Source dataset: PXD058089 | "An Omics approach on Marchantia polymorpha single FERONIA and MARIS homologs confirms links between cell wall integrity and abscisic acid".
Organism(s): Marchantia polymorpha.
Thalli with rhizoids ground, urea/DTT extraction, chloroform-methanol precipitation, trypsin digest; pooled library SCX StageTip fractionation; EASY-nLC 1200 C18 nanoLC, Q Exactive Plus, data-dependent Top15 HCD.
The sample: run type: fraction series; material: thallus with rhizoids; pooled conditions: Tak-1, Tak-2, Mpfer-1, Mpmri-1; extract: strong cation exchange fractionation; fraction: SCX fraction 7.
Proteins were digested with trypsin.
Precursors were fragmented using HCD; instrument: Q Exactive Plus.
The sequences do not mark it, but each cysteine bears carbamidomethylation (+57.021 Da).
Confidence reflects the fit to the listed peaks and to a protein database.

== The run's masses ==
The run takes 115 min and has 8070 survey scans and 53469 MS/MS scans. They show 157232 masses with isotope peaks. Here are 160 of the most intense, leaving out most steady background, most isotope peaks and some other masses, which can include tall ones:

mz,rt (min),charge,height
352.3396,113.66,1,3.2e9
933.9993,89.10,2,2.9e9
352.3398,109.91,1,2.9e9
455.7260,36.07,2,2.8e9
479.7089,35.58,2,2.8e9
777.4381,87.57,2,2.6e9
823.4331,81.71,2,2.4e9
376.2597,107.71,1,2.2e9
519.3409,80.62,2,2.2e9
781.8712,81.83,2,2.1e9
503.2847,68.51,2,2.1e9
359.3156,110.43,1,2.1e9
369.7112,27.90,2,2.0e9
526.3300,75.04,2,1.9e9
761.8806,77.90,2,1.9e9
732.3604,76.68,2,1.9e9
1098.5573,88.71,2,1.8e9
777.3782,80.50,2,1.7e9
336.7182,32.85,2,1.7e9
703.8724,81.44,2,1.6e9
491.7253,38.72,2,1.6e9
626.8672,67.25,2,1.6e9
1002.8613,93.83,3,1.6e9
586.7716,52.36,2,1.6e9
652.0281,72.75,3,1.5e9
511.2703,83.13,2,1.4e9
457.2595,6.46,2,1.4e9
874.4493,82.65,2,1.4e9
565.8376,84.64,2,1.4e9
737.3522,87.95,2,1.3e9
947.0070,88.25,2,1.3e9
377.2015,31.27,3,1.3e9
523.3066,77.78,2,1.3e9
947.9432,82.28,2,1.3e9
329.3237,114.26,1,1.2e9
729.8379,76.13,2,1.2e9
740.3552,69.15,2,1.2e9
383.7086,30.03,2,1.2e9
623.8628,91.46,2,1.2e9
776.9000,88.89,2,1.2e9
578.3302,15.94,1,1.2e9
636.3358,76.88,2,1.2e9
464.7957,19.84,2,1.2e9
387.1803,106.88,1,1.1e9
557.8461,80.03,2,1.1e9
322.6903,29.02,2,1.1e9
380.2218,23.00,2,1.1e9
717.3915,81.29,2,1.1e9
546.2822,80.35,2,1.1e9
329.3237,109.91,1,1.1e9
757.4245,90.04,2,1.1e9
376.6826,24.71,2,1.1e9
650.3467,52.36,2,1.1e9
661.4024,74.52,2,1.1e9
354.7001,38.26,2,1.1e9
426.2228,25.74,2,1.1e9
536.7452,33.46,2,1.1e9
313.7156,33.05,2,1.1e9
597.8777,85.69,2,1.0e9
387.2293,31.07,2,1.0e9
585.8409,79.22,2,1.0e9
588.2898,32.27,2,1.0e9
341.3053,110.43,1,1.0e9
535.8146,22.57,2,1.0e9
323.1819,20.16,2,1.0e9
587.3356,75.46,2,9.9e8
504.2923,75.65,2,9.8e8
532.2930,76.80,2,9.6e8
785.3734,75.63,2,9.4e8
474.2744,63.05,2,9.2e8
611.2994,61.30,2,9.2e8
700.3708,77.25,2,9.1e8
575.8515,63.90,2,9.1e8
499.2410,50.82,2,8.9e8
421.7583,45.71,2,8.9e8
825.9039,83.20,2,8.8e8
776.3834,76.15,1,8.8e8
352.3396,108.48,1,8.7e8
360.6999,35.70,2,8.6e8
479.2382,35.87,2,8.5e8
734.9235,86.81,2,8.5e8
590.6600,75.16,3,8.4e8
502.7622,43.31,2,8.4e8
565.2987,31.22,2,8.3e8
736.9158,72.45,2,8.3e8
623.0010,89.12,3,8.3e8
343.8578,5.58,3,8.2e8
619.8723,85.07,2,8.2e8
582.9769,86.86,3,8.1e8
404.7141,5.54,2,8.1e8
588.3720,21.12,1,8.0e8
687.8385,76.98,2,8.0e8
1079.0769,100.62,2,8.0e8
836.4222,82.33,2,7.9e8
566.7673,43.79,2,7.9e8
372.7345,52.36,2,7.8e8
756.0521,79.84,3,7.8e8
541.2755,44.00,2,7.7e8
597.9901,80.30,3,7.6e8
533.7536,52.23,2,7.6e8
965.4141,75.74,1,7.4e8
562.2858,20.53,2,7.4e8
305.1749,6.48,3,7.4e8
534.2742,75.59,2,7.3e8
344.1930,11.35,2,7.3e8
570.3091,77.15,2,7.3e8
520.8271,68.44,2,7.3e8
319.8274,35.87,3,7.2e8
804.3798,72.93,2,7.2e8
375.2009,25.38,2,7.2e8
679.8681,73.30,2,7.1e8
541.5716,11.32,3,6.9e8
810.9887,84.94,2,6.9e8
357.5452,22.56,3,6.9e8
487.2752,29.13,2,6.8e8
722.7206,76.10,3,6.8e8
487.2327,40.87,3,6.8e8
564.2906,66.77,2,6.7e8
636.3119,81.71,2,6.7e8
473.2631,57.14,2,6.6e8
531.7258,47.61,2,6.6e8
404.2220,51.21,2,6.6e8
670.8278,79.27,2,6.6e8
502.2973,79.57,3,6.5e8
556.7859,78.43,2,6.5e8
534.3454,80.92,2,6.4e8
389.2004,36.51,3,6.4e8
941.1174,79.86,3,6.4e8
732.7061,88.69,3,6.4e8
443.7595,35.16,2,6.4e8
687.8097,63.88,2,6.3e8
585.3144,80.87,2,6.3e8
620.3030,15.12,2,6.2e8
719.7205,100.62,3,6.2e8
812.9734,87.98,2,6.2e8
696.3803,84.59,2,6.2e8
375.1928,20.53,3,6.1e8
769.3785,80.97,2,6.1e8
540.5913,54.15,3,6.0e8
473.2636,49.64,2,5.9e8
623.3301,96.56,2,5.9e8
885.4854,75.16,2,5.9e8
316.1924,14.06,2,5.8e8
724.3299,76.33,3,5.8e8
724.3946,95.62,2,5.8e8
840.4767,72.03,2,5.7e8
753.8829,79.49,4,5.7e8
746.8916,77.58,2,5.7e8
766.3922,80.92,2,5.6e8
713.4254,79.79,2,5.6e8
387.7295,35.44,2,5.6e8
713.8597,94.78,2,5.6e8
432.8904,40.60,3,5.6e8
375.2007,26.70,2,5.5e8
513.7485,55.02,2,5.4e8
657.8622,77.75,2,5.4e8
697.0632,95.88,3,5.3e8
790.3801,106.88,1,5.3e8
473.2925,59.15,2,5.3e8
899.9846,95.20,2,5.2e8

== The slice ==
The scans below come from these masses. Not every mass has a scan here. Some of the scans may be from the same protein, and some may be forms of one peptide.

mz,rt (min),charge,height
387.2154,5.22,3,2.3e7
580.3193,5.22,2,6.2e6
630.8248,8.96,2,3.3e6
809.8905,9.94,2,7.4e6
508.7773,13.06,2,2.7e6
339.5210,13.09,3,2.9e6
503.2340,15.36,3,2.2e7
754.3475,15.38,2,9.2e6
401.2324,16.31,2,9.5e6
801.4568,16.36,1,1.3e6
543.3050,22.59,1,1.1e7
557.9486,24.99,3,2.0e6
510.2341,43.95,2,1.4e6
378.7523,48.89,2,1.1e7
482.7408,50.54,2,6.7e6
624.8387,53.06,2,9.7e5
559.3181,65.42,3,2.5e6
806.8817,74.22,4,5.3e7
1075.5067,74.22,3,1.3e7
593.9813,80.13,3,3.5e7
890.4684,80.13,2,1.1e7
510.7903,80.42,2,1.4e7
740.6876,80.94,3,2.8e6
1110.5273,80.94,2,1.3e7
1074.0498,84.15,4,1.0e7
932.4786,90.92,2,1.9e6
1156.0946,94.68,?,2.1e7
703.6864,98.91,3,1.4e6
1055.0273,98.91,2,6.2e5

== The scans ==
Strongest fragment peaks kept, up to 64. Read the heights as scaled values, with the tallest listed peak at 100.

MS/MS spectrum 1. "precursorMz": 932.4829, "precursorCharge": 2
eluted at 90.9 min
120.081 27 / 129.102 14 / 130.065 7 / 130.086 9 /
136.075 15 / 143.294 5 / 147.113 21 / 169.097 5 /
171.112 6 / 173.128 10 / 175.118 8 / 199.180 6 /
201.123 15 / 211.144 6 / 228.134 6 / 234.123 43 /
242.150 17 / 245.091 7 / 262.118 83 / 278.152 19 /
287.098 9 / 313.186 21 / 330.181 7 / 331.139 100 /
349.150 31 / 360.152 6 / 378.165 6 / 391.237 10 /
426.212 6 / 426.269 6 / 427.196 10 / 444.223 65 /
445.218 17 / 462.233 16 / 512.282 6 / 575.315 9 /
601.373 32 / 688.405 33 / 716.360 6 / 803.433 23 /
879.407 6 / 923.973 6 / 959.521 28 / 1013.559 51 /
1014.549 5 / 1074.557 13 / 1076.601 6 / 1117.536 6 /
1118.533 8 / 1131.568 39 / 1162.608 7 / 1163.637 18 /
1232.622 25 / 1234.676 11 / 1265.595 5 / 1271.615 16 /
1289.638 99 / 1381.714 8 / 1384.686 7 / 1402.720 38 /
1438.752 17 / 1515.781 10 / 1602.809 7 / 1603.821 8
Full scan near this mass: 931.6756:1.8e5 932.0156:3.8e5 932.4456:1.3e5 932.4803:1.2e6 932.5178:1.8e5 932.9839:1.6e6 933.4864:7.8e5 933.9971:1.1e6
Peaks accounted for: 147.113: y1 +K; 278.152: y2 +M; 391.237: y3 +L; 601.373: y5 +PL; 688.405: y6 +S; 803.433: y7 +D; 959.521: y9 +GV; 1074.557: y10 +D; 1131.568: y11 +G; 1232.622: y12 +T; 1289.638: y13 +G; 1402.720: y14 +L; 262.118: b2 +NF; 349.150: b3 +S; 462.233: b4 +L; 575.315: b5 +L; 129.102: y1-H2O; 130.086: y1-NH3; 1271.615: y13-H2O; 245.091: b2-NH3; 331.139: b3-H2O; 444.223: b4-H2O; 716.360: b7-NH3; 234.123: a2; 171.112: int. LG; 173.128: int. SL-CO; 201.123: int. SL; 211.144: int. PL; 120.081: imm. F
Best hit: NFSLLGTGDGVDSPLLMK
Match confidence: almost certain, 99%

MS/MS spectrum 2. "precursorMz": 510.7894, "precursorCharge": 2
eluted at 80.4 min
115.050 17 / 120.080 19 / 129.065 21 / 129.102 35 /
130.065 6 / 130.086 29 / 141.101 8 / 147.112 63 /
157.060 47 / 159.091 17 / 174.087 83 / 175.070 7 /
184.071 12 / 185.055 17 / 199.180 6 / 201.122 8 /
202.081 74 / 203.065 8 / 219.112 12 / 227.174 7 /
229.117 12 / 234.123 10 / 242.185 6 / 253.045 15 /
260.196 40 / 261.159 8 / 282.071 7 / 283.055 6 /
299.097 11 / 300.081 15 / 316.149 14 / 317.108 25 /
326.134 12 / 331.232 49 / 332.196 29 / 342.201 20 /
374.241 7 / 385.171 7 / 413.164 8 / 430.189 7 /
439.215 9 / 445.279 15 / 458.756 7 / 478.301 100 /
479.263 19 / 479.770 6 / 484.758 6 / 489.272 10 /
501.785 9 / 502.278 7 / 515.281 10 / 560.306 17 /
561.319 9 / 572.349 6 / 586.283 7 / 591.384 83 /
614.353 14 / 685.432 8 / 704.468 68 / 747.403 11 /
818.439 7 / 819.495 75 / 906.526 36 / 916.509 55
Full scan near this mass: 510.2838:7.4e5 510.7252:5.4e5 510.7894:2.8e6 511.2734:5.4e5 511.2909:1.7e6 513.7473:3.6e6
Peaks accounted for: 147.112: y1 +K; 260.196: y2 +L; 331.232: y3 +A; 478.301: y4 +F; 591.384: y5 +L; 704.468: y6 +L; 819.495: y7 +D; 906.526: y8 +S; 202.081: b2 +NS; 317.108: b3 +D; 430.189: b4 +L; 129.102: y1-H2O; 130.086: y1-NH3; 242.185: y2-H2O; 184.071: b2-H2O; 185.055: b2-NH3; 299.097: b3-H2O; 300.081: b3-NH3; 413.164: b4-NH3; 174.087: a2; 501.785: precursor-H2O++; 502.278: precursor-NH3++; 175.070: int. SD-CO; 199.180: int. LL-CO; 201.122: int. DL-CO; 203.065: int. SD; 219.112: int. FA; 227.174: int. LL; 229.117: int. DL; 261.159: int. LF; 316.149: int. SDL; 332.196: int. LFA; 342.201: int. DLL; 374.241: int. LLF; 445.279: int. LLFA; 489.272: int. DLLF; 120.080: imm. F
Best hit: NSDLLFALK
Match confidence: almost certain, 99%

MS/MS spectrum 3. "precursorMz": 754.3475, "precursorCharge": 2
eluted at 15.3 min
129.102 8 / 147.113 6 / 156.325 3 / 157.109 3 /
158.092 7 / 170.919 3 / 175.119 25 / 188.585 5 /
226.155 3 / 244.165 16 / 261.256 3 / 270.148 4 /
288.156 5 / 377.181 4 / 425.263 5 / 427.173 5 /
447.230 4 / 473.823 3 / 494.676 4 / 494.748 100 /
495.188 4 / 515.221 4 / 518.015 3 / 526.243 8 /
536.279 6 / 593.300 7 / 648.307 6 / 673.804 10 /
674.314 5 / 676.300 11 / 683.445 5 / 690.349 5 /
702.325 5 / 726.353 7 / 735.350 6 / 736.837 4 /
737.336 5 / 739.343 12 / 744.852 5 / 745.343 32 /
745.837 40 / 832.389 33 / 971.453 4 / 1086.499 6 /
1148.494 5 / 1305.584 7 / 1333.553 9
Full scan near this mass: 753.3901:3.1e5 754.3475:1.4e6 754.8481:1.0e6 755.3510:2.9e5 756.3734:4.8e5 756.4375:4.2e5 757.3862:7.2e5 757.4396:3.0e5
Peaks accounted for: 175.119: y1 +R; 447.230: y5; 648.307: y8 +GGS; 832.389: y10 +PS; 494.748: y11++ +R; 676.300: b6; 1148.494: b12; 157.109: y1-H2O; 158.092: y1-NH3; 1086.499: y12-NH3; 673.804: y14-NH3++; 745.343: precursor-H2O++; 745.837: precursor-NH3++
Best hit: SGPYDRPSGGSSGGAR
Match confidence: highly likely, 90%

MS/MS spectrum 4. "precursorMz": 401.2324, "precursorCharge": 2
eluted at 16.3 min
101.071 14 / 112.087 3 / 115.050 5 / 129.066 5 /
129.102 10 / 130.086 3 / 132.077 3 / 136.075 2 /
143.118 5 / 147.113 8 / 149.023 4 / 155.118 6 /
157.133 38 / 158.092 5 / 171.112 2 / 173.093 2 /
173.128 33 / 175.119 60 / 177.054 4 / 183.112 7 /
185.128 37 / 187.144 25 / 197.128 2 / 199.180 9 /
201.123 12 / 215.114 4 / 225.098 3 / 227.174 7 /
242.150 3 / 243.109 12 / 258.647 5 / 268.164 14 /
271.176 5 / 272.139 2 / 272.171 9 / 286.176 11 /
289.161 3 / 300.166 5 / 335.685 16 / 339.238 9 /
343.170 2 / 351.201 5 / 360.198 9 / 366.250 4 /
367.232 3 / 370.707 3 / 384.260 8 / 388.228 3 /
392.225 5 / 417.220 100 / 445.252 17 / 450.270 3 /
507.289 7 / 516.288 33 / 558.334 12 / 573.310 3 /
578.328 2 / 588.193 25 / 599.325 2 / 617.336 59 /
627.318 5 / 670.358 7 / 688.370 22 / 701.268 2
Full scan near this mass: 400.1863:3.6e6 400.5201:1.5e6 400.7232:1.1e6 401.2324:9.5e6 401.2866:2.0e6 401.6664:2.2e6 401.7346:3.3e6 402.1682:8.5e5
Peaks accounted for: 175.119: y1 +R; 360.198: y4 +GGA; 417.220: y5 +G; 516.288: y6 +V; 258.647: y6++; 617.336: y7 +T; 688.370: y8 +A; 185.128: b2 +LA; 286.176: b3 +T; 158.092: y1-NH3; 343.170: y4-NH3; 599.325: y7-H2O; 300.166: y7-H2O++; 670.358: y8-H2O; 335.685: y8-H2O++; 268.164: b3-H2O; 367.232: b4-H2O; 157.133: a2; 392.225: precursor-H2O++; 101.071: int. GA-CO; 115.050: int. GG; 129.066: int. GA; 173.093: int. AT; 173.128: int. TV-CO; 183.112: int. TV-H2O; 201.123: int. TV; 243.109: int. GGGA; 112.087: imm. R-NH3
Best hit: LATVGGGAR
Match confidence: highly likely, 95%

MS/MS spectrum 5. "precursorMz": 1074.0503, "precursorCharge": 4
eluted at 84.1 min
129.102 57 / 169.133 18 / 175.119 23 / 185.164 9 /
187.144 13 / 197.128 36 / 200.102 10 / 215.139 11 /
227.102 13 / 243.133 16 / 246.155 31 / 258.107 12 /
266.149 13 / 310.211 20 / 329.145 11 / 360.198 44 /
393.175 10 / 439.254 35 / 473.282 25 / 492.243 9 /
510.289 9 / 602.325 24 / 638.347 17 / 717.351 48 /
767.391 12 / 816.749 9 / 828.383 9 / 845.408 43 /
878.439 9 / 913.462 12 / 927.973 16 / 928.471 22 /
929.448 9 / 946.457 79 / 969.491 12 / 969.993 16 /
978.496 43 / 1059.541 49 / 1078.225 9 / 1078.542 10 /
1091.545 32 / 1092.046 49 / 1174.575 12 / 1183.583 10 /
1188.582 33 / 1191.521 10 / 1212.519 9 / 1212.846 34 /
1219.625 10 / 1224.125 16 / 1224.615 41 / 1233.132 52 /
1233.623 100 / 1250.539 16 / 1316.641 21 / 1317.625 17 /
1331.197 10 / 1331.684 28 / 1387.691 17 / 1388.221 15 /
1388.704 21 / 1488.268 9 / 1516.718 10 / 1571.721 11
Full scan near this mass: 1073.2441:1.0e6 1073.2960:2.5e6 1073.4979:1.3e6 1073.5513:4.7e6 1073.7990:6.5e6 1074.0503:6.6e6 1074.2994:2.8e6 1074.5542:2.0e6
Peaks accounted for: 175.119: y1 +R; 246.155: y2 +A; 360.198: y3 +N; 473.282: y4 +L; 602.325: y5 +E; 717.351: y6 +D; 845.408: y7 +Q; 946.457: y8 +T; 1059.541: y9 +L; 1188.582: y10 +E; 1316.641: y11 +Q; 1516.718: y13 +EA; 913.462: y16++ +PVI; 215.139: b2 +TI; 878.439: b17++; 927.973: b18++ +V; 978.496: b19++ +T; 1091.545: b21++ +PE; 1183.583: b23++ +PS; 1233.132: b24++ +V; 828.383: y7-NH3; 197.128: b2-H2O; 969.491: b19-H2O++; 969.993: b19-NH3++; 1174.575: b23-H2O++; 1224.125: b24-H2O++; 1224.615: b24-NH3++; 187.144: a2; 200.102: int. AQ; 227.102: int. PE; 243.133: int. LE; 258.107: int. QE; 310.211: int. PVI; 329.145: int. EAQ; 439.254: int. PVIE; 510.289: int. PVIEA; 638.347: int. PVIEAQ; 928.471: b18++ isotope; 1092.046: b21++ isotope
Best hit: TIKPGEGESEAKLEASQVTPEPSVPVIEAQELTQDELNAR isolated at M+3
Match confidence: almost certain, 99%

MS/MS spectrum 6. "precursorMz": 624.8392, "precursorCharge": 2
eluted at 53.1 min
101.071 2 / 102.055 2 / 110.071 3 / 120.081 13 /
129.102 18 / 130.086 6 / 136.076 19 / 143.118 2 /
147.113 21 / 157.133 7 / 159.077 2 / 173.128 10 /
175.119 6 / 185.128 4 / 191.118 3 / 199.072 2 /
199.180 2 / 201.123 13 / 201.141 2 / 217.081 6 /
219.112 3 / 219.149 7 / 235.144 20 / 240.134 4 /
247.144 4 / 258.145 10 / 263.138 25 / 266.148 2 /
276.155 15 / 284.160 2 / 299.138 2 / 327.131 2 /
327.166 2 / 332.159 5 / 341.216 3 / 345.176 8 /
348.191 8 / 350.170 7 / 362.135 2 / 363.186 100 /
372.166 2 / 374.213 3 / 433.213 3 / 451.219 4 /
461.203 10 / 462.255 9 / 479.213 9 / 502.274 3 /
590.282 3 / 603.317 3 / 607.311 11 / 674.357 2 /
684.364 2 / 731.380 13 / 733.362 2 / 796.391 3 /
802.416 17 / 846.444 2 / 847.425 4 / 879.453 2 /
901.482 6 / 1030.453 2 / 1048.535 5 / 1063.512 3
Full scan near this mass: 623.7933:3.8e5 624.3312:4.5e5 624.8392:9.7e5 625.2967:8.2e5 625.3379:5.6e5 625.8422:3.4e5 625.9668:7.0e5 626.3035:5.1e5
Peaks accounted for: 175.119: y1 +R; 502.274: y5; 603.317: y6 +T; 674.357: y7 +A; 731.380: y8 +G; 802.416: y9 +A; 901.482: y10 +V; 201.123: b2 +TV; 348.191: b3 +F; 173.128: a2; 120.081: imm. F
Best hit: TVFVAGATGNVGR
Match confidence: almost certain, 99%

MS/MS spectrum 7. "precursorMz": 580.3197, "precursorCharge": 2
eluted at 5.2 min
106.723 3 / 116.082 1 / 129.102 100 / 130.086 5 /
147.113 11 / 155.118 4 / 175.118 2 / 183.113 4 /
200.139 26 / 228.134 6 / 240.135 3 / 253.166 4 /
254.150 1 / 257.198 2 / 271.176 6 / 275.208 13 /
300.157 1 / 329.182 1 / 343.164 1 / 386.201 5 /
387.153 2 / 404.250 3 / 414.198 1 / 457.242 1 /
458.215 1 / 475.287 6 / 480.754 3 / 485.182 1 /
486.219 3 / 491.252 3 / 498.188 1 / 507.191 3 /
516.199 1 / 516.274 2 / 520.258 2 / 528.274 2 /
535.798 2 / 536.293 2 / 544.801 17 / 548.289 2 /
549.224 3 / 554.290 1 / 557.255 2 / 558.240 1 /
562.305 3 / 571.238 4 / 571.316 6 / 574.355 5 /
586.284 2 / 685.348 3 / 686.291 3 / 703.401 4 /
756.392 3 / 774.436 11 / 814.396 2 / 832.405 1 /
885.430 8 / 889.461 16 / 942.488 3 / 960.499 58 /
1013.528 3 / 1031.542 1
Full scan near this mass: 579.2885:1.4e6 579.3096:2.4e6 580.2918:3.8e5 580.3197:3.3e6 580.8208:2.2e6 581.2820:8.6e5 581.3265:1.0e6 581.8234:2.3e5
Peaks accounted for: 147.113: y1 +K; 275.208: y2 +K; 404.250: y3 +E; 475.287: y4 +A; 574.355: y5 +V; 703.401: y6 +E; 774.436: y7 +A; 889.461: y8 +D; 960.499: y9 +A; 480.754: y9++; 544.801: y10++ +K; 200.139: b2 +AK; 271.176: b3 +A; 386.201: b4 +D; 457.242: b5 +A; 586.284: b6 +E; 685.348: b7 +V; 756.392: b8 +A; 885.430: b9 +E; 1013.528: b10 +K; 129.102: y1-H2O; 130.086: y1-NH3; 257.198: y2-H2O; 942.488: y9-H2O; 535.798: y10-H2O++; 536.293: y10-NH3++; 183.113: b2-NH3; 253.166: b3-H2O; 254.150: b3-NH3; 571.316: precursor-H2O++; 300.157: int. AEV; 329.182: int. AEK; 387.153: int. ADAE
Best hit: AKADAEVAEKK
Match confidence: almost certain, 99%

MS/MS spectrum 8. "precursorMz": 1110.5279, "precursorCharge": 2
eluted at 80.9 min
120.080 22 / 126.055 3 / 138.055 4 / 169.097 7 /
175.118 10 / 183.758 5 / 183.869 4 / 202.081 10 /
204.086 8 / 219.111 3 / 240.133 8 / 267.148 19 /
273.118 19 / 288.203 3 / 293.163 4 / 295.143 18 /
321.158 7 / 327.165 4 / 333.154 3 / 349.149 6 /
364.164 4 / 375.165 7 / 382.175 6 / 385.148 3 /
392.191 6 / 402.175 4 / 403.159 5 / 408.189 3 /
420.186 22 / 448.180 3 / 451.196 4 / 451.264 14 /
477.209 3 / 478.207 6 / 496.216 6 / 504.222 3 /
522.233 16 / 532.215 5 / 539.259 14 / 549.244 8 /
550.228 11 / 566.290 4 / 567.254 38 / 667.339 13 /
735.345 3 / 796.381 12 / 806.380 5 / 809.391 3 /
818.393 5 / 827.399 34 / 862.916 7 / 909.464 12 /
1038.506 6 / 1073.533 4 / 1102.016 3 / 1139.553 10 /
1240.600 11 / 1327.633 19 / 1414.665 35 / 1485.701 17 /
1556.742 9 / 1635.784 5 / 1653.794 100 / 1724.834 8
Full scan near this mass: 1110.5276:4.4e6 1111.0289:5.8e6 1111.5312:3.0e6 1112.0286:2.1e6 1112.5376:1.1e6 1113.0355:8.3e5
Peaks accounted for: 175.118: y1 +R; 288.203: y2 +I; 451.264: y3 +Y; 566.290: y4 +D; 667.339: y5 +T; 796.381: y6 +E; 909.464: y7 +L; 1038.506: y8 +E; 1139.553: y9 +T; 1240.600: y10 +T; 1327.633: y11 +S; 1414.665: y12 +S; 1485.701: y13 +A; 1556.742: y14 +A; 1653.794: y15 +P; 827.399: y15++; 1724.834: y16 +A; 862.916: y16++; 295.143: b2 +FF; 382.175: b3 +S; 496.216: b4 +N; 567.254: b5 +A; 735.345: b7 +PA; 806.380: b8 +A; 1635.784: y15-H2O; 818.393: y15-H2O++; 364.164: b3-H2O; 478.207: b4-H2O; 549.244: b5-H2O; 550.228: b5-NH3; 267.148: a2; 539.259: a5; 1102.016: precursor-NH3++; 169.097: int. AP; 202.081: int. SN; 240.133: int. APA; 273.118: int. SNA; 327.165: int. PAAS; 349.149: int. FSN; 420.186: int. FSNA; 120.080: imm. F
Best hit: FFSNAPAASSTTELETDYIR
Match confidence: almost certain, 99%

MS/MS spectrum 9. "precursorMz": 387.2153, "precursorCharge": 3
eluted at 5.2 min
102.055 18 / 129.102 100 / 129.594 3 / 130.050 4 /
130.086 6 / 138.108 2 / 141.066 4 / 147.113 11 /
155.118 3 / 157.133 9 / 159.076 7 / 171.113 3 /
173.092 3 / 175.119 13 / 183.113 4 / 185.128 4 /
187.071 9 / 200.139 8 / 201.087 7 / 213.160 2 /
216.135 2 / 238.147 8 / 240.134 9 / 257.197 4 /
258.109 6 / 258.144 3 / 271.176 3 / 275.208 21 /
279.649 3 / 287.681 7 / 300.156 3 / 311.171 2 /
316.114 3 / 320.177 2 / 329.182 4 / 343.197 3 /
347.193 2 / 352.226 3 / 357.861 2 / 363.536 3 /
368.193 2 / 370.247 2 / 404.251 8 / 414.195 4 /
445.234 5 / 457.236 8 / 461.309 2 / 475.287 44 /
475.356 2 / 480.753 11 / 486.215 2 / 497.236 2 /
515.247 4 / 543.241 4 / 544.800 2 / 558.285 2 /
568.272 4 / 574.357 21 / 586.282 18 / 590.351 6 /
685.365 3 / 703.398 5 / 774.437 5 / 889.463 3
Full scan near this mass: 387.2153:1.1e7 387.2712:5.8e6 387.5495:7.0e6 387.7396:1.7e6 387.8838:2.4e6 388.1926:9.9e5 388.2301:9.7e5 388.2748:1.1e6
The same neutral mass as scan 7, in a different charge state and at about the same time. Recurring here: that scan's y3, y4, y5, y6, y7, y8, y9++ and y10++.
Peaks accounted for: 147.113: y1 +K; 275.208: y2 +K; 138.108: y2++; 404.251: y3 +E; 475.287: y4 +A; 238.147: y4++; 574.357: y5 +V; 287.681: y5++; 703.398: y6 +E; 774.437: y7 +A; 889.463: y8 +D; 445.234: y8++; 480.753: y9++ +A; 544.800: y10++ +K; 363.536: y10+++; 200.139: b2 +AK; 271.176: b3 +A; 457.236: b5 +DA; 586.282: b6 +E; 129.102: y1-H2O; 130.086: y1-NH3; 257.197: y2-H2O; 129.594: y2-NH3++; 343.197: y6-H2O++; 183.113: b2-NH3; 368.193: b4-H2O; 568.272: b6-H2O; 558.285: a6; 159.076: int. AD-CO; 171.113: int. VA; 173.092: int. AE-CO; 187.071: int. AD; 201.087: int. AE; 240.134: int. EK-H2O; 258.109: int. ADA; 258.144: int. EK; 300.156: int. AEV; 311.171: int. AEK-H2O; 316.114: int. DAE; 329.182: int. AEK; 102.055: imm. E
Best hit: AKADAEVAEKK
Match confidence: almost certain, 99%

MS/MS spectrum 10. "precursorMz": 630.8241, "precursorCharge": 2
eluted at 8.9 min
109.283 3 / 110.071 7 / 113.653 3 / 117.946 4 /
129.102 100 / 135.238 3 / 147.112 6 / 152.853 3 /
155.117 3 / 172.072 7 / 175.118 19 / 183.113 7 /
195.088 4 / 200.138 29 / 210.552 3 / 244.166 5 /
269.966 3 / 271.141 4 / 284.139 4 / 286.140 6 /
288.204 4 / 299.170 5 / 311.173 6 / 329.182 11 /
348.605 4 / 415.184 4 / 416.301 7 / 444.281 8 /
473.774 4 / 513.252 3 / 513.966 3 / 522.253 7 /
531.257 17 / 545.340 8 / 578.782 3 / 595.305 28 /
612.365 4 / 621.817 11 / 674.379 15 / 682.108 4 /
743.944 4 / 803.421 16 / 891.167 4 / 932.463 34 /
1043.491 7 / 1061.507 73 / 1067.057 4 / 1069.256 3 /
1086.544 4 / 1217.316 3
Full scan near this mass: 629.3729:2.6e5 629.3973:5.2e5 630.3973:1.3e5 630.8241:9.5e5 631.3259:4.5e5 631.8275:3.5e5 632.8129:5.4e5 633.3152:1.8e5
Peaks accounted for: 175.118: y1 +R; 288.204: y2 +I; 416.301: y3 +K; 545.340: y4 +E; 674.379: y5 +E; 803.421: y6 +E; 932.463: y7 +E; 1061.507: y8 +E; 531.257: y8++; 595.305: y9++ +K; 200.138: b2 +AK; 329.182: b3 +E; 1086.544: b9; 1043.491: y8-H2O; 522.253: y8-H2O++; 183.113: b2-NH3; 311.173: b3-H2O; 621.817: precursor-H2O++
Best hit: AKEEEEEKIR
Match confidence: about even, 50%
Competing matches: AKEEEEEKLR, about even, 50%
The I/L forms fit the peaks equally well.

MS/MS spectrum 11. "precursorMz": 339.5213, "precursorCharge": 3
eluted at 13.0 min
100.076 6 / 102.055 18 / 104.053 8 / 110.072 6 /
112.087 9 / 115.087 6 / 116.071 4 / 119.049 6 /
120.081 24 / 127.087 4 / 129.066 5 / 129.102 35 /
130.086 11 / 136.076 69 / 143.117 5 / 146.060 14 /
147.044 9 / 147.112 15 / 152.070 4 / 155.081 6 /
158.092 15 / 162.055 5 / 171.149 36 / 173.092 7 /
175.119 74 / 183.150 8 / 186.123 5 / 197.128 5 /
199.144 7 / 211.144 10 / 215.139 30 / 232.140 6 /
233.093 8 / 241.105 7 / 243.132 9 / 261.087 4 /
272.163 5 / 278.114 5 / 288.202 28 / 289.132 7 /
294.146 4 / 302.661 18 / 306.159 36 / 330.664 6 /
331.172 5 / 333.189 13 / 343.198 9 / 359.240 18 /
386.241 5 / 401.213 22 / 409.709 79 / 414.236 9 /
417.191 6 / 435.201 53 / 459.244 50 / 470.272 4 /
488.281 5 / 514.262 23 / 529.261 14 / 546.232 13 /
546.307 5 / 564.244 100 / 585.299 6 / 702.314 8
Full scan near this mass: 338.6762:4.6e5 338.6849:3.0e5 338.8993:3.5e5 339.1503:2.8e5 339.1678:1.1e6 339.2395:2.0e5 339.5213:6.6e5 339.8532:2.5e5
Peaks accounted for: 175.119: y1 +R; 232.140: y2 +G; 333.189: y3 +T; 302.661: y5++ +RD; 409.709: y7++ +VD; 459.244: y8++ +V; 199.144: b2 +VV; 158.092: y1-NH3; 294.146: y5-NH3++; 702.314: y6-NH3; 171.149: a2; 470.272: int. VVDR; 112.087: imm. R-NH3
Best hit: VVVDRDTGR
Match confidence: almost certain, 99%

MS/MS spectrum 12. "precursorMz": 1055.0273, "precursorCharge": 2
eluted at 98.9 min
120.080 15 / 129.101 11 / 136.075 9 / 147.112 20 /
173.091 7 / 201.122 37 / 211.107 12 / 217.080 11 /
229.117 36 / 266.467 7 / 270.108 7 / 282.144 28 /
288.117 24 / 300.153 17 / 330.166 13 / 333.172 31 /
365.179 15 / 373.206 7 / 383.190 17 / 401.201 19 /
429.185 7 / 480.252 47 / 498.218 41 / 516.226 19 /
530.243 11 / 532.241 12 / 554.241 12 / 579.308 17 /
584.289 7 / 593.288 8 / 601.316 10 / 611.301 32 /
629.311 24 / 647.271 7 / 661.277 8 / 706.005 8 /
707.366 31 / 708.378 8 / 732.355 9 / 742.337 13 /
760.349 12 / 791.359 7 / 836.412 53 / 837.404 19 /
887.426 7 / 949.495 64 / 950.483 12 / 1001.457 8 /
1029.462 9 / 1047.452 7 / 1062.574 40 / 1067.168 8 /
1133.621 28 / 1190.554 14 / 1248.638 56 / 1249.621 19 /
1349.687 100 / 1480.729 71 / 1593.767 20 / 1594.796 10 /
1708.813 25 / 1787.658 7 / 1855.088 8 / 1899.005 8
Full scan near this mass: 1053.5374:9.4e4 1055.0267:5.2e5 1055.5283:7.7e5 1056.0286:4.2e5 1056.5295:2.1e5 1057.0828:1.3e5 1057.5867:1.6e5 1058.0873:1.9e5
Peaks accounted for: 147.112: y1 +K; 333.172: y3 +GE; 579.308: y5 +VF; 707.366: y6 +Q; 836.412: y7 +E; 949.495: y8 +L; 1062.574: y9 +L; 1133.621: y10 +A; 1248.638: y11 +D; 1349.687: y12 +T; 1480.729: y13 +M; 229.117: b2 +EV; 300.153: b3 +A; 401.201: b4 +T; 516.226: b5 +D; 629.311: b6 +L; 760.349: b7 +M; 1047.452: b10 +TDA; 129.101: y1-H2O; 732.355: y13-NH3++; 211.107: b2-H2O; 282.144: b3-H2O; 383.190: b4-H2O; 498.218: b5-H2O; 611.301: b6-H2O; 742.337: b7-H2O; 201.122: a2; 373.206: a4; 601.316: a6; 173.091: int. AT; 217.080: int. TD; 270.108: int. ATD-H2O; 288.117: int. ATD; 330.166: int. TDL; 120.080: imm. F
Best hit: EVATDLMTDALLEQVFGEK
Match confidence: almost certain, 99%

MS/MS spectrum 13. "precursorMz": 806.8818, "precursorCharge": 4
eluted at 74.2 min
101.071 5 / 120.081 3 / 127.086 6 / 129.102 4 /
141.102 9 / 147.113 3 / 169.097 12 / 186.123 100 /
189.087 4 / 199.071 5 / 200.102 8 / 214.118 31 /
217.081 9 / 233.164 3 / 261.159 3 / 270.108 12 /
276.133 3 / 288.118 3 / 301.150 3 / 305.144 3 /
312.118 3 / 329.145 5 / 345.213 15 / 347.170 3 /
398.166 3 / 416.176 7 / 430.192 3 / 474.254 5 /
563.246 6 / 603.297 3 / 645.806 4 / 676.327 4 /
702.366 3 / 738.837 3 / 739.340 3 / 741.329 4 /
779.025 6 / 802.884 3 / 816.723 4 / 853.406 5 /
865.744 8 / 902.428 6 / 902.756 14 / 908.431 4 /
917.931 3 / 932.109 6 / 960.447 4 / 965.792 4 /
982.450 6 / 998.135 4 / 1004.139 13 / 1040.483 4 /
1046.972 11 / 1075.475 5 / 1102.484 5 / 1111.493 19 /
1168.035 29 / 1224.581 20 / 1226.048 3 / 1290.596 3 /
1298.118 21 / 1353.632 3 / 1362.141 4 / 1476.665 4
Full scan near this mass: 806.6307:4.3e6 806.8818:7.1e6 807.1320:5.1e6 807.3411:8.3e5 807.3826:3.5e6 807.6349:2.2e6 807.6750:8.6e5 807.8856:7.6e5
Peaks accounted for: 147.113: y1 +K; 345.213: y3 +PT; 474.254: y4 +E; 603.297: y5 +E; 702.366: y6 +V; 960.447: y8 +EE; 1075.475: y9 +D; 1290.596: y11 +SK; 645.806: y11++; 1476.665: y13 +GE; 738.837: y13++; 802.884: y14++ +K; 853.406: y15++ +T; 917.931: y16++ +E; 982.450: y17++ +E; 1046.972: y18++ +E; 1111.493: y19++ +E; 741.329: y19+++; 1168.035: y20++ +L; 779.025: y20+++; 1224.581: y21++ +L; 816.723: y21+++; 1298.118: y22++ +F; 865.744: y22+++; 1362.141: y23++ +Q; 908.431: y23+++; 932.109: y24+++ +A; 965.792: y25+++ +T; 1004.139: y26+++ +D; 214.118: b2 +NV; 329.145: b3 +D; 430.192: b4 +T; 129.102: y1-H2O; 1102.484: y19-H2O++; 1353.632: y23-NH3++; 312.118: b3-NH3; 186.123: a2; 301.150: a3; 189.087: int. DT-CO; 199.071: int. DT-H2O; 200.102: int. AQ; 217.081: int. DT; 233.164: int. FL-CO; 261.159: int. FL; 270.108: int. DTA-H2O; 276.133: int. QF; 288.118: int. DTA; 347.170: int. AQF; 416.176: int. DTAQ; 101.071: imm. Q; 120.081: imm. F; 739.340: y13++ isotope
Best hit: NVDTAQFLLEEEETKGESKDEEVEEPTK isolated at M+1
Match confidence: almost certain, 99%

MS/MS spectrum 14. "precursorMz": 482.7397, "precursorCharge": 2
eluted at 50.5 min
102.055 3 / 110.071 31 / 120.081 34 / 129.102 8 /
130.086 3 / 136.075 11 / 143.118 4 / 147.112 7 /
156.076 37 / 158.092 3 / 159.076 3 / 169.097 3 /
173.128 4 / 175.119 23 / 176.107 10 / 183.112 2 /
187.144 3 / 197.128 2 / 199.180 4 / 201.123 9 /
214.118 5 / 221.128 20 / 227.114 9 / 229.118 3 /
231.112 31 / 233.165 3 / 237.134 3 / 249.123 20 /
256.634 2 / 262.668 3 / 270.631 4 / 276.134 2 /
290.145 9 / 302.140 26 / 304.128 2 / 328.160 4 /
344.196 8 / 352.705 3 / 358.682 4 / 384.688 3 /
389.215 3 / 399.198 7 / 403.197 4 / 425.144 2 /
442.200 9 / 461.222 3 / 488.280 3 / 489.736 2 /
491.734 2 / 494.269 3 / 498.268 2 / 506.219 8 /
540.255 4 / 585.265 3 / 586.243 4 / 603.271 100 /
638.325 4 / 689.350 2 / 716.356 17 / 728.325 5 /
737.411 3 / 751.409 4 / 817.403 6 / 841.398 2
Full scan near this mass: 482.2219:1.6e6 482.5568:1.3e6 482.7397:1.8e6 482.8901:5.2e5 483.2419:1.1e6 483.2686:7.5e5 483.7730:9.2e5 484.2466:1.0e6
Peaks accounted for: 175.119: y1 +R; 290.145: y2 +D; 506.219: y4 +SE; 603.271: y5 +P; 302.140: y5++; 716.356: y6 +I; 358.682: y6++; 817.403: y7 +T; 249.123: b2 +FT; 158.092: y1-NH3; 585.265: y5-H2O; 586.243: y5-NH3; 231.112: b2-H2O; 344.196: b3-H2O; 221.128: a2; 102.055: imm. E; 120.081: imm. F
Best hit: FTIPSEDR
Match confidence: almost certain, 99%

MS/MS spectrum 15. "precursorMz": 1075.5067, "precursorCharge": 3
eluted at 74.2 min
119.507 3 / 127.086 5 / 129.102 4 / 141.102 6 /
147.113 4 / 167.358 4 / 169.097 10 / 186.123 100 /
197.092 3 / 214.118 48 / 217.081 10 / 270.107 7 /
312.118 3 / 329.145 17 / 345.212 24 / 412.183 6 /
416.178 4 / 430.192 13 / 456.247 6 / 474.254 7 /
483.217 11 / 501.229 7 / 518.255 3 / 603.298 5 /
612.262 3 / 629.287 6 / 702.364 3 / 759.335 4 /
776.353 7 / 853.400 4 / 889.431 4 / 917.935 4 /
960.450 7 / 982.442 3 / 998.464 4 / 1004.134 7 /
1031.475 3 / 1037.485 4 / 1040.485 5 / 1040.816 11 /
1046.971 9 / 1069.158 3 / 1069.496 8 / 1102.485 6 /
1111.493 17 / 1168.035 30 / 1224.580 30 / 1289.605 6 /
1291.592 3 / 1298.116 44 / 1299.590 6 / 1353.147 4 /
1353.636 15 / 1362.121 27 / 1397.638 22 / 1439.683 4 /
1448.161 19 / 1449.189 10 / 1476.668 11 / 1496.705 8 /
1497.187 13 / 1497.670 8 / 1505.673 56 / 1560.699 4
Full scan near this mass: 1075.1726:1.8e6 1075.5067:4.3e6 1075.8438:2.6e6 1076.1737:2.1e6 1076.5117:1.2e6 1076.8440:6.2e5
Peaks accounted for: 147.113: y1 +K; 345.212: y3 +PT; 474.254: y4 +E; 603.298: y5 +E; 702.364: y6 +V; 960.450: y8 +EE; 1476.668: y13; 853.400: y15++ +TK; 917.935: y16++ +E; 982.442: y17++ +E; 1046.971: y18++ +E; 1111.493: y19++ +E; 1168.035: y20++ +L; 1224.580: y21++ +L; 1298.116: y22++ +F; 1004.134: y26+++; 214.118: b2 +NV; 329.145: b3 +D; 430.192: b4 +T; 501.229: b5 +A; 629.287: b6 +Q; 776.353: b7 +F; 889.431: b8 +L; 129.102: y1-H2O; 456.247: y4-H2O; 1102.485: y19-H2O++; 1289.605: y22-NH3++; 1353.147: y23-H2O++; 1353.636: y23-NH3++; 1439.683: y25-NH3++; 1496.705: y26-H2O++; 1497.187: y26-NH3++; 197.092: b2-NH3; 312.118: b3-NH3; 412.183: b4-H2O; 483.217: b5-H2O; 612.262: b6-NH3; 759.335: b7-NH3; 186.123: a2; 1069.158: precursor-H2O+++; 1069.496: precursor-NH3+++; 217.081: int. DT; 416.178: int. DTAQ
Best hit: NVDTAQFLLEEEETKGESKDEEVEEPTK isolated at M+1
Match confidence: almost certain, 99%

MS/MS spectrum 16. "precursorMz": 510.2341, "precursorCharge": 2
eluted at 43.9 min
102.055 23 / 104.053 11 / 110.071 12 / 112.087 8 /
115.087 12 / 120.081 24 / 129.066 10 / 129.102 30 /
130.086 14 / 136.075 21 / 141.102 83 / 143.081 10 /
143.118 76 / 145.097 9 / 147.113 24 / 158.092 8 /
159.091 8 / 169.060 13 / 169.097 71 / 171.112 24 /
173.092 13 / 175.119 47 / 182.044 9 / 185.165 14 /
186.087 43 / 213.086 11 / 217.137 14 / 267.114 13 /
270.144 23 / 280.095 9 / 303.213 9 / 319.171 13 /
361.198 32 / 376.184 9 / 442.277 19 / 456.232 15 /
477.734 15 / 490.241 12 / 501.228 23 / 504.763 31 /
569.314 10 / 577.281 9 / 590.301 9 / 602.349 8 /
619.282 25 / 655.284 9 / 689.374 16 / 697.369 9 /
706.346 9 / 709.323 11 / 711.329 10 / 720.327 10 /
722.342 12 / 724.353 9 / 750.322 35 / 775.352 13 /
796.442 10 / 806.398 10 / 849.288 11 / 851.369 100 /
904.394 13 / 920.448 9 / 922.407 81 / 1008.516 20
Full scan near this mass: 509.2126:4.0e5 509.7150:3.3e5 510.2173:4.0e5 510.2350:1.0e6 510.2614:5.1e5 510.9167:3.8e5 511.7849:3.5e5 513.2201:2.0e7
Peaks accounted for: 175.119: y1 +R; 361.198: y2 +W; 490.241: y3 +E; 619.282: y4 +E; 750.322: y5 +M; 851.369: y6 +T; 922.407: y7 +A; 169.097: b2 +PA; 270.144: b3 +T; 158.092: y1-NH3; 904.394: y7-H2O; 141.102: a2; 501.228: precursor-H2O++; 145.097: int. AT-CO; 173.092: int. AT; 102.055: imm. E; 104.053: imm. M; 112.087: imm. R-NH3; 159.091: imm. W
Best hit: PATMEEWR
Match confidence: almost certain, 99%

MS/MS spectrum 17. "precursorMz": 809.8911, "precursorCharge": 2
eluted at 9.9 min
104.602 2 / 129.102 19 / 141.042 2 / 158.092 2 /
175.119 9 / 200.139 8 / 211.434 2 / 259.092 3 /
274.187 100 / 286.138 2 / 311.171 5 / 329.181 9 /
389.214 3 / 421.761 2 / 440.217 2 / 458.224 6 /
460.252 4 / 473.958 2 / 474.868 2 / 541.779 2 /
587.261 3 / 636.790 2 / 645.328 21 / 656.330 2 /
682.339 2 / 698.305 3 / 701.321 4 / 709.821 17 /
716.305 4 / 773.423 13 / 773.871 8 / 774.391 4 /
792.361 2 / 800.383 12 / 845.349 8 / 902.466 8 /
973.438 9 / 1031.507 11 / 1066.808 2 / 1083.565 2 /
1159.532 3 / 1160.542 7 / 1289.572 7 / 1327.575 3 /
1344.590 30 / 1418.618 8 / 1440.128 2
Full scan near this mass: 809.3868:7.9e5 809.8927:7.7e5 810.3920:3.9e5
Peaks accounted for: 175.119: y1 +R; 274.187: y2 +V; 389.214: y3 +D; 460.252: y4 +A; 645.328: y6 +GQ; 773.423: y7 +K; 902.466: y8 +E; 1031.507: y9 +E; 1160.542: y10 +E; 1289.572: y11 +E; 1418.618: y12 +E; 709.821: y12++; 773.871: y13++ +K; 200.139: b2 +AK; 329.181: b3 +E; 458.224: b4 +E; 587.261: b5 +E; 716.305: b6 +E; 845.349: b7 +E; 973.438: b8 +K; 1344.590: b12; 158.092: y1-NH3; 636.790: y11-NH3++; 311.171: b3-H2O; 440.217: b4-H2O; 698.305: b6-H2O; 1327.575: b12-NH3; 800.383: precursor-H2O++; 259.092: int. EE; 286.138: int. ADV
Best hit: AKEEEEEKGQADVR isolated at M+1
Match confidence: almost certain, 99%

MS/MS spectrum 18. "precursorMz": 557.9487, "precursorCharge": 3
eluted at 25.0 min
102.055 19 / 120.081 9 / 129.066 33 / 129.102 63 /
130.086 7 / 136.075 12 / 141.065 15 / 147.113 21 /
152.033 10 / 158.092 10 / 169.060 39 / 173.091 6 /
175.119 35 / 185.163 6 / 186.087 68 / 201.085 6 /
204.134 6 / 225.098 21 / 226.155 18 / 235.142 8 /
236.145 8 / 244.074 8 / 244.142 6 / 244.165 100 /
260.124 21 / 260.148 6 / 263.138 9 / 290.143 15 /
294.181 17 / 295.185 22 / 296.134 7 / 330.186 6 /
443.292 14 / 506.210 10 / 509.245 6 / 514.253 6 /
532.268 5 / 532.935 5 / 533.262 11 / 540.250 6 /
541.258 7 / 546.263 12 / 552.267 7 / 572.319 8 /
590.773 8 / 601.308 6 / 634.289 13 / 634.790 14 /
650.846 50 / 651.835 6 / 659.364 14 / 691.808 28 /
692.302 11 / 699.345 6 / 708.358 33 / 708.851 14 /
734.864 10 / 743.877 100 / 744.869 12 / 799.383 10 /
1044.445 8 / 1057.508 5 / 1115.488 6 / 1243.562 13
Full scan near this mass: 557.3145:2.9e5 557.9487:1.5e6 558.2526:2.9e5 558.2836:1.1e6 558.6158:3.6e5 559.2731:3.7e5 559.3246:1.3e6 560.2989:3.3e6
Peaks accounted for: 147.113: y1 +K; 244.165: y2 +P; 443.292: y4 +AK; 659.364: y6 +SE; 330.186: y6++; 601.308: y11++; 650.846: y12++ +V; 708.358: y13++ +D; 743.877: y14++ +A; 186.087: b2 +GQ; 129.102: y1-H2O; 130.086: y1-NH3; 226.155: y2-H2O; 514.253: y10-H2O++; 699.345: y13-H2O++; 734.864: y14-H2O++; 169.060: b2-NH3; 158.092: a2; 552.267: precursor-NH3+++; 173.091: int. EA-CO; 201.085: int. EA; 102.055: imm. E
Best hit: GQADVRGEAESEAKPK
Match confidence: almost certain, 99%

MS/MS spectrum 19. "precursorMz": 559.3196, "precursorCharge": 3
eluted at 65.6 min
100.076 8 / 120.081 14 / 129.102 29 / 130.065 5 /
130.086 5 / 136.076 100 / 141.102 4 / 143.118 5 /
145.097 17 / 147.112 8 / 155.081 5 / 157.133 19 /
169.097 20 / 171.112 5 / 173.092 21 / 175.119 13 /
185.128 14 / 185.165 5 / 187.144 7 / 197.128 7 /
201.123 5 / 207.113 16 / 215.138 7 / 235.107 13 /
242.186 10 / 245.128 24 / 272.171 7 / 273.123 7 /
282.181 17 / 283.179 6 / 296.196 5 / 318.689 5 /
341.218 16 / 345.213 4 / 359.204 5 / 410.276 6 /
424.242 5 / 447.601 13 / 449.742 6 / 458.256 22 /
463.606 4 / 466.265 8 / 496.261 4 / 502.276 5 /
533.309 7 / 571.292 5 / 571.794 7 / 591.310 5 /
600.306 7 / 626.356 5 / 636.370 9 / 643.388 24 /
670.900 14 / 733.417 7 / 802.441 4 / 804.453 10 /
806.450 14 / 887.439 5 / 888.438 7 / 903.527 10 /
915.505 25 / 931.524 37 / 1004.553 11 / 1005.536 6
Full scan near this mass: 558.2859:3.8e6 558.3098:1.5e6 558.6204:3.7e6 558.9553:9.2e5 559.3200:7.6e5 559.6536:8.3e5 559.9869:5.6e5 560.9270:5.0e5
Peaks accounted for: 147.112: y1 +K; 341.218: y3 +PP; 171.112: y3++; 636.370: y6 +PPT; 318.689: y6++; 931.524: y9 +PPT; 466.265: y9++; 670.900: y13++; 447.601: y13+++; 173.092: b2 +TA; 129.102: y1-H2O; 130.086: y1-NH3; 155.081: b2-H2O; 145.097: a2; 282.181: int. PAL; 410.276: int. PALK; 591.310: int. PPTPPT; 136.076: imm. Y
Best hit: TAYPALKPPTPPTPPK
Match confidence: more likely than not, 80%

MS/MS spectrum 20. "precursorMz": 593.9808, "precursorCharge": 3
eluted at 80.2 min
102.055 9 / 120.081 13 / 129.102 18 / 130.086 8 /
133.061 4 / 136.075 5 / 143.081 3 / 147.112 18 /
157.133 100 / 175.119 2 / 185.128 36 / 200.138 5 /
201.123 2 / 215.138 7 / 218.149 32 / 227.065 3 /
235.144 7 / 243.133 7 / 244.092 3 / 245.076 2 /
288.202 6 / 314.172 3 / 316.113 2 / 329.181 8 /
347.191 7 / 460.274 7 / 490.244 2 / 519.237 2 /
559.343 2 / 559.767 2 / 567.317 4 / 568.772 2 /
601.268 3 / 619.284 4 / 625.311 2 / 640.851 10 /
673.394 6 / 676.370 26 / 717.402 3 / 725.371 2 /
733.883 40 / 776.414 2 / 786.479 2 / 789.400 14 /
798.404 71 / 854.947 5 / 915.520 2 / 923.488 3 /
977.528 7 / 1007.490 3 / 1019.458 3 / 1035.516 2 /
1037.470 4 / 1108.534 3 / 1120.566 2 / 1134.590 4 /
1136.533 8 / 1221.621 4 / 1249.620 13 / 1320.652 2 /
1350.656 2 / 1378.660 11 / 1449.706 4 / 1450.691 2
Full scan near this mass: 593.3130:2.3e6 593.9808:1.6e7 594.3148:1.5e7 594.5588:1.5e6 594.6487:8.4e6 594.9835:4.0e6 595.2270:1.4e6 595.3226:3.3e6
Peaks accounted for: 147.112: y1 +K; 218.149: y2 +A; 347.191: y3 +E; 460.274: y4 +L; 559.343: y5 +V; 977.528: y9; 567.317: y10++ +R; 640.851: y11++ +F; 676.370: y12++ +A; 733.883: y13++ +D; 798.404: y14++ +E; 854.947: y15++ +L; 185.128: b2 +AL; 314.172: b3 +E; 1320.652: b12; 129.102: y1-H2O; 130.086: y1-NH3; 200.138: y2-H2O; 201.123: y2-NH3; 329.181: y3-H2O; 725.371: y13-NH3++; 789.400: y14-H2O++; 157.133: a2; 215.138: int. LE-CO; 227.065: int. ED-H2O; 243.133: int. LE; 245.076: int. ED; 316.113: int. EDA; 102.055: imm. E; 120.081: imm. F; 136.075: imm. Y
Best hit: ALEDAFRPYGTVLEAK
Match confidence: almost certain, 99%

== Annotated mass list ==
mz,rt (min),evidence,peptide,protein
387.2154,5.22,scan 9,AKADAEVAEKK,NAD(P)-binding domain-containing protein (A0A176W156)
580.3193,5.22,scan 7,AKADAEVAEKK,NAD(P)-binding domain-containing protein (A0A176W156)
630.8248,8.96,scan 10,AKEEEEEKIR (I or L uncertain),NAD(P)-binding domain-containing protein (A0A176W156)
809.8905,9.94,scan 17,AKEEEEEKGQADVR isolated at M+1,NAD(P)-binding domain-containing protein (A0A176W156)
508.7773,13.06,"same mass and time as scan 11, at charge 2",VVVDRDTGR,Uncharacterized protein (A0A176VMH6)
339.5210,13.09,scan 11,VVVDRDTGR,Uncharacterized protein (A0A176VMH6)
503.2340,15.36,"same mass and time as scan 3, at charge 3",SGPYDRPSGGSSGGAR,Uncharacterized protein (A0A176VMH6)
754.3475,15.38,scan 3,SGPYDRPSGGSSGGAR,Uncharacterized protein (A0A176VMH6)
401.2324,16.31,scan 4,LATVGGGAR,FAD-binding PCMH-type domain-containing protein (A0A176VSI4)
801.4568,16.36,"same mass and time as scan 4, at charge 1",LATVGGGAR,FAD-binding PCMH-type domain-containing protein (A0A176VSI4)
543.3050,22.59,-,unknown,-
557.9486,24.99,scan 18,GQADVRGEAESEAKPK,NAD(P)-binding domain-containing protein (A0A176W156)
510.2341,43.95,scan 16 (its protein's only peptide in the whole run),PATMEEWR,SAM domain-containing protein (A0A176W5Z2) (rests on one peptide)
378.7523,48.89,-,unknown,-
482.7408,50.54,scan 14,FTIPSEDR,Coiled-coil domain-containing protein 47 (A0A176WFX9)
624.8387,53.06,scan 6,TVFVAGATGNVGR,NAD(P)-binding domain-containing protein (A0A176W156)
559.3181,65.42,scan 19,TAYPALKPPTPPTPPK (uncertain),"NAD(P)-binding domain-containing protein (A0A176W156), if the peptide is right"
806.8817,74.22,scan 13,NVDTAQFLLEEEETKGESKDEEVEEPTK isolated at M+1,NAD(P)-binding domain-containing protein (A0A176W156)
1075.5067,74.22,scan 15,NVDTAQFLLEEEETKGESKDEEVEEPTK isolated at M+1,NAD(P)-binding domain-containing protein (A0A176W156)
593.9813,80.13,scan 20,ALEDAFRPYGTVLEAK,Uncharacterized protein (A0A176VMH6)
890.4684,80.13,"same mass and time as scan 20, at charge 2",ALEDAFRPYGTVLEAK,Uncharacterized protein (A0A176VMH6)
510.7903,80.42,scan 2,NSDLLFALK,FAD-binding PCMH-type domain-containing protein (A0A176VSI4)
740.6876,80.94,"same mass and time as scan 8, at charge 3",FFSNAPAASSTTELETDYIR,FAD-binding PCMH-type domain-containing protein (A0A176VSI4)
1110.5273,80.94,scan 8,FFSNAPAASSTTELETDYIR,FAD-binding PCMH-type domain-containing protein (A0A176VSI4)
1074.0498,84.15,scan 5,TIKPGEGESEAKLEASQVTPEPSVPVIEAQELTQDELNAR isolated at M+3,NAD(P)-binding domain-containing protein (A0A176W156)
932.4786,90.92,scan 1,NFSLLGTGDGVDSPLLMK,Coiled-coil domain-containing protein 47 (A0A176WFX9)
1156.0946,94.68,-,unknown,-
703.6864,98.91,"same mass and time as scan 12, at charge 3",EVATDLMTDALLEQVFGEK,Coiled-coil domain-containing protein 47 (A0A176WFX9)
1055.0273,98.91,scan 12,EVATDLMTDALLEQVFGEK,Coiled-coil domain-containing protein 47 (A0A176WFX9)

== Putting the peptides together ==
- Scans 1, 12 and 14: 3 peptides of Coiled-coil domain-containing protein 47 (AXG93_4421s1320, A0A176WFX9). These scans cover residues 227-244, 351-369 and 400-407 of its 510 residues.
- Scans 2, 4 and 8: 3 peptides of FAD-binding PCMH-type domain-containing protein (AXG93_1660s1520, A0A176VSI4). These scans cover residues 209-217, 286-294 and 380-399 of its 571 residues.
- Scans 3, 11 and 20: 3 peptides of Uncharacterized protein (AXG93_1175s1590, A0A176VMH6). These scans cover residues 22-37, 82-90 and 282-297 of its 304 residues.
- Scans 5, 6, 7, 9, 10, 13, 15, 17 and 18: 7 peptides of NAD(P)-binding domain-containing protein (AXG93_1712s1040, A0A176W156). These scans cover residues 171-183, 202-229, 634-644, 668-677, 796-819 and 1012-1051 of its 1213 residues. Scan 19 may belong here too.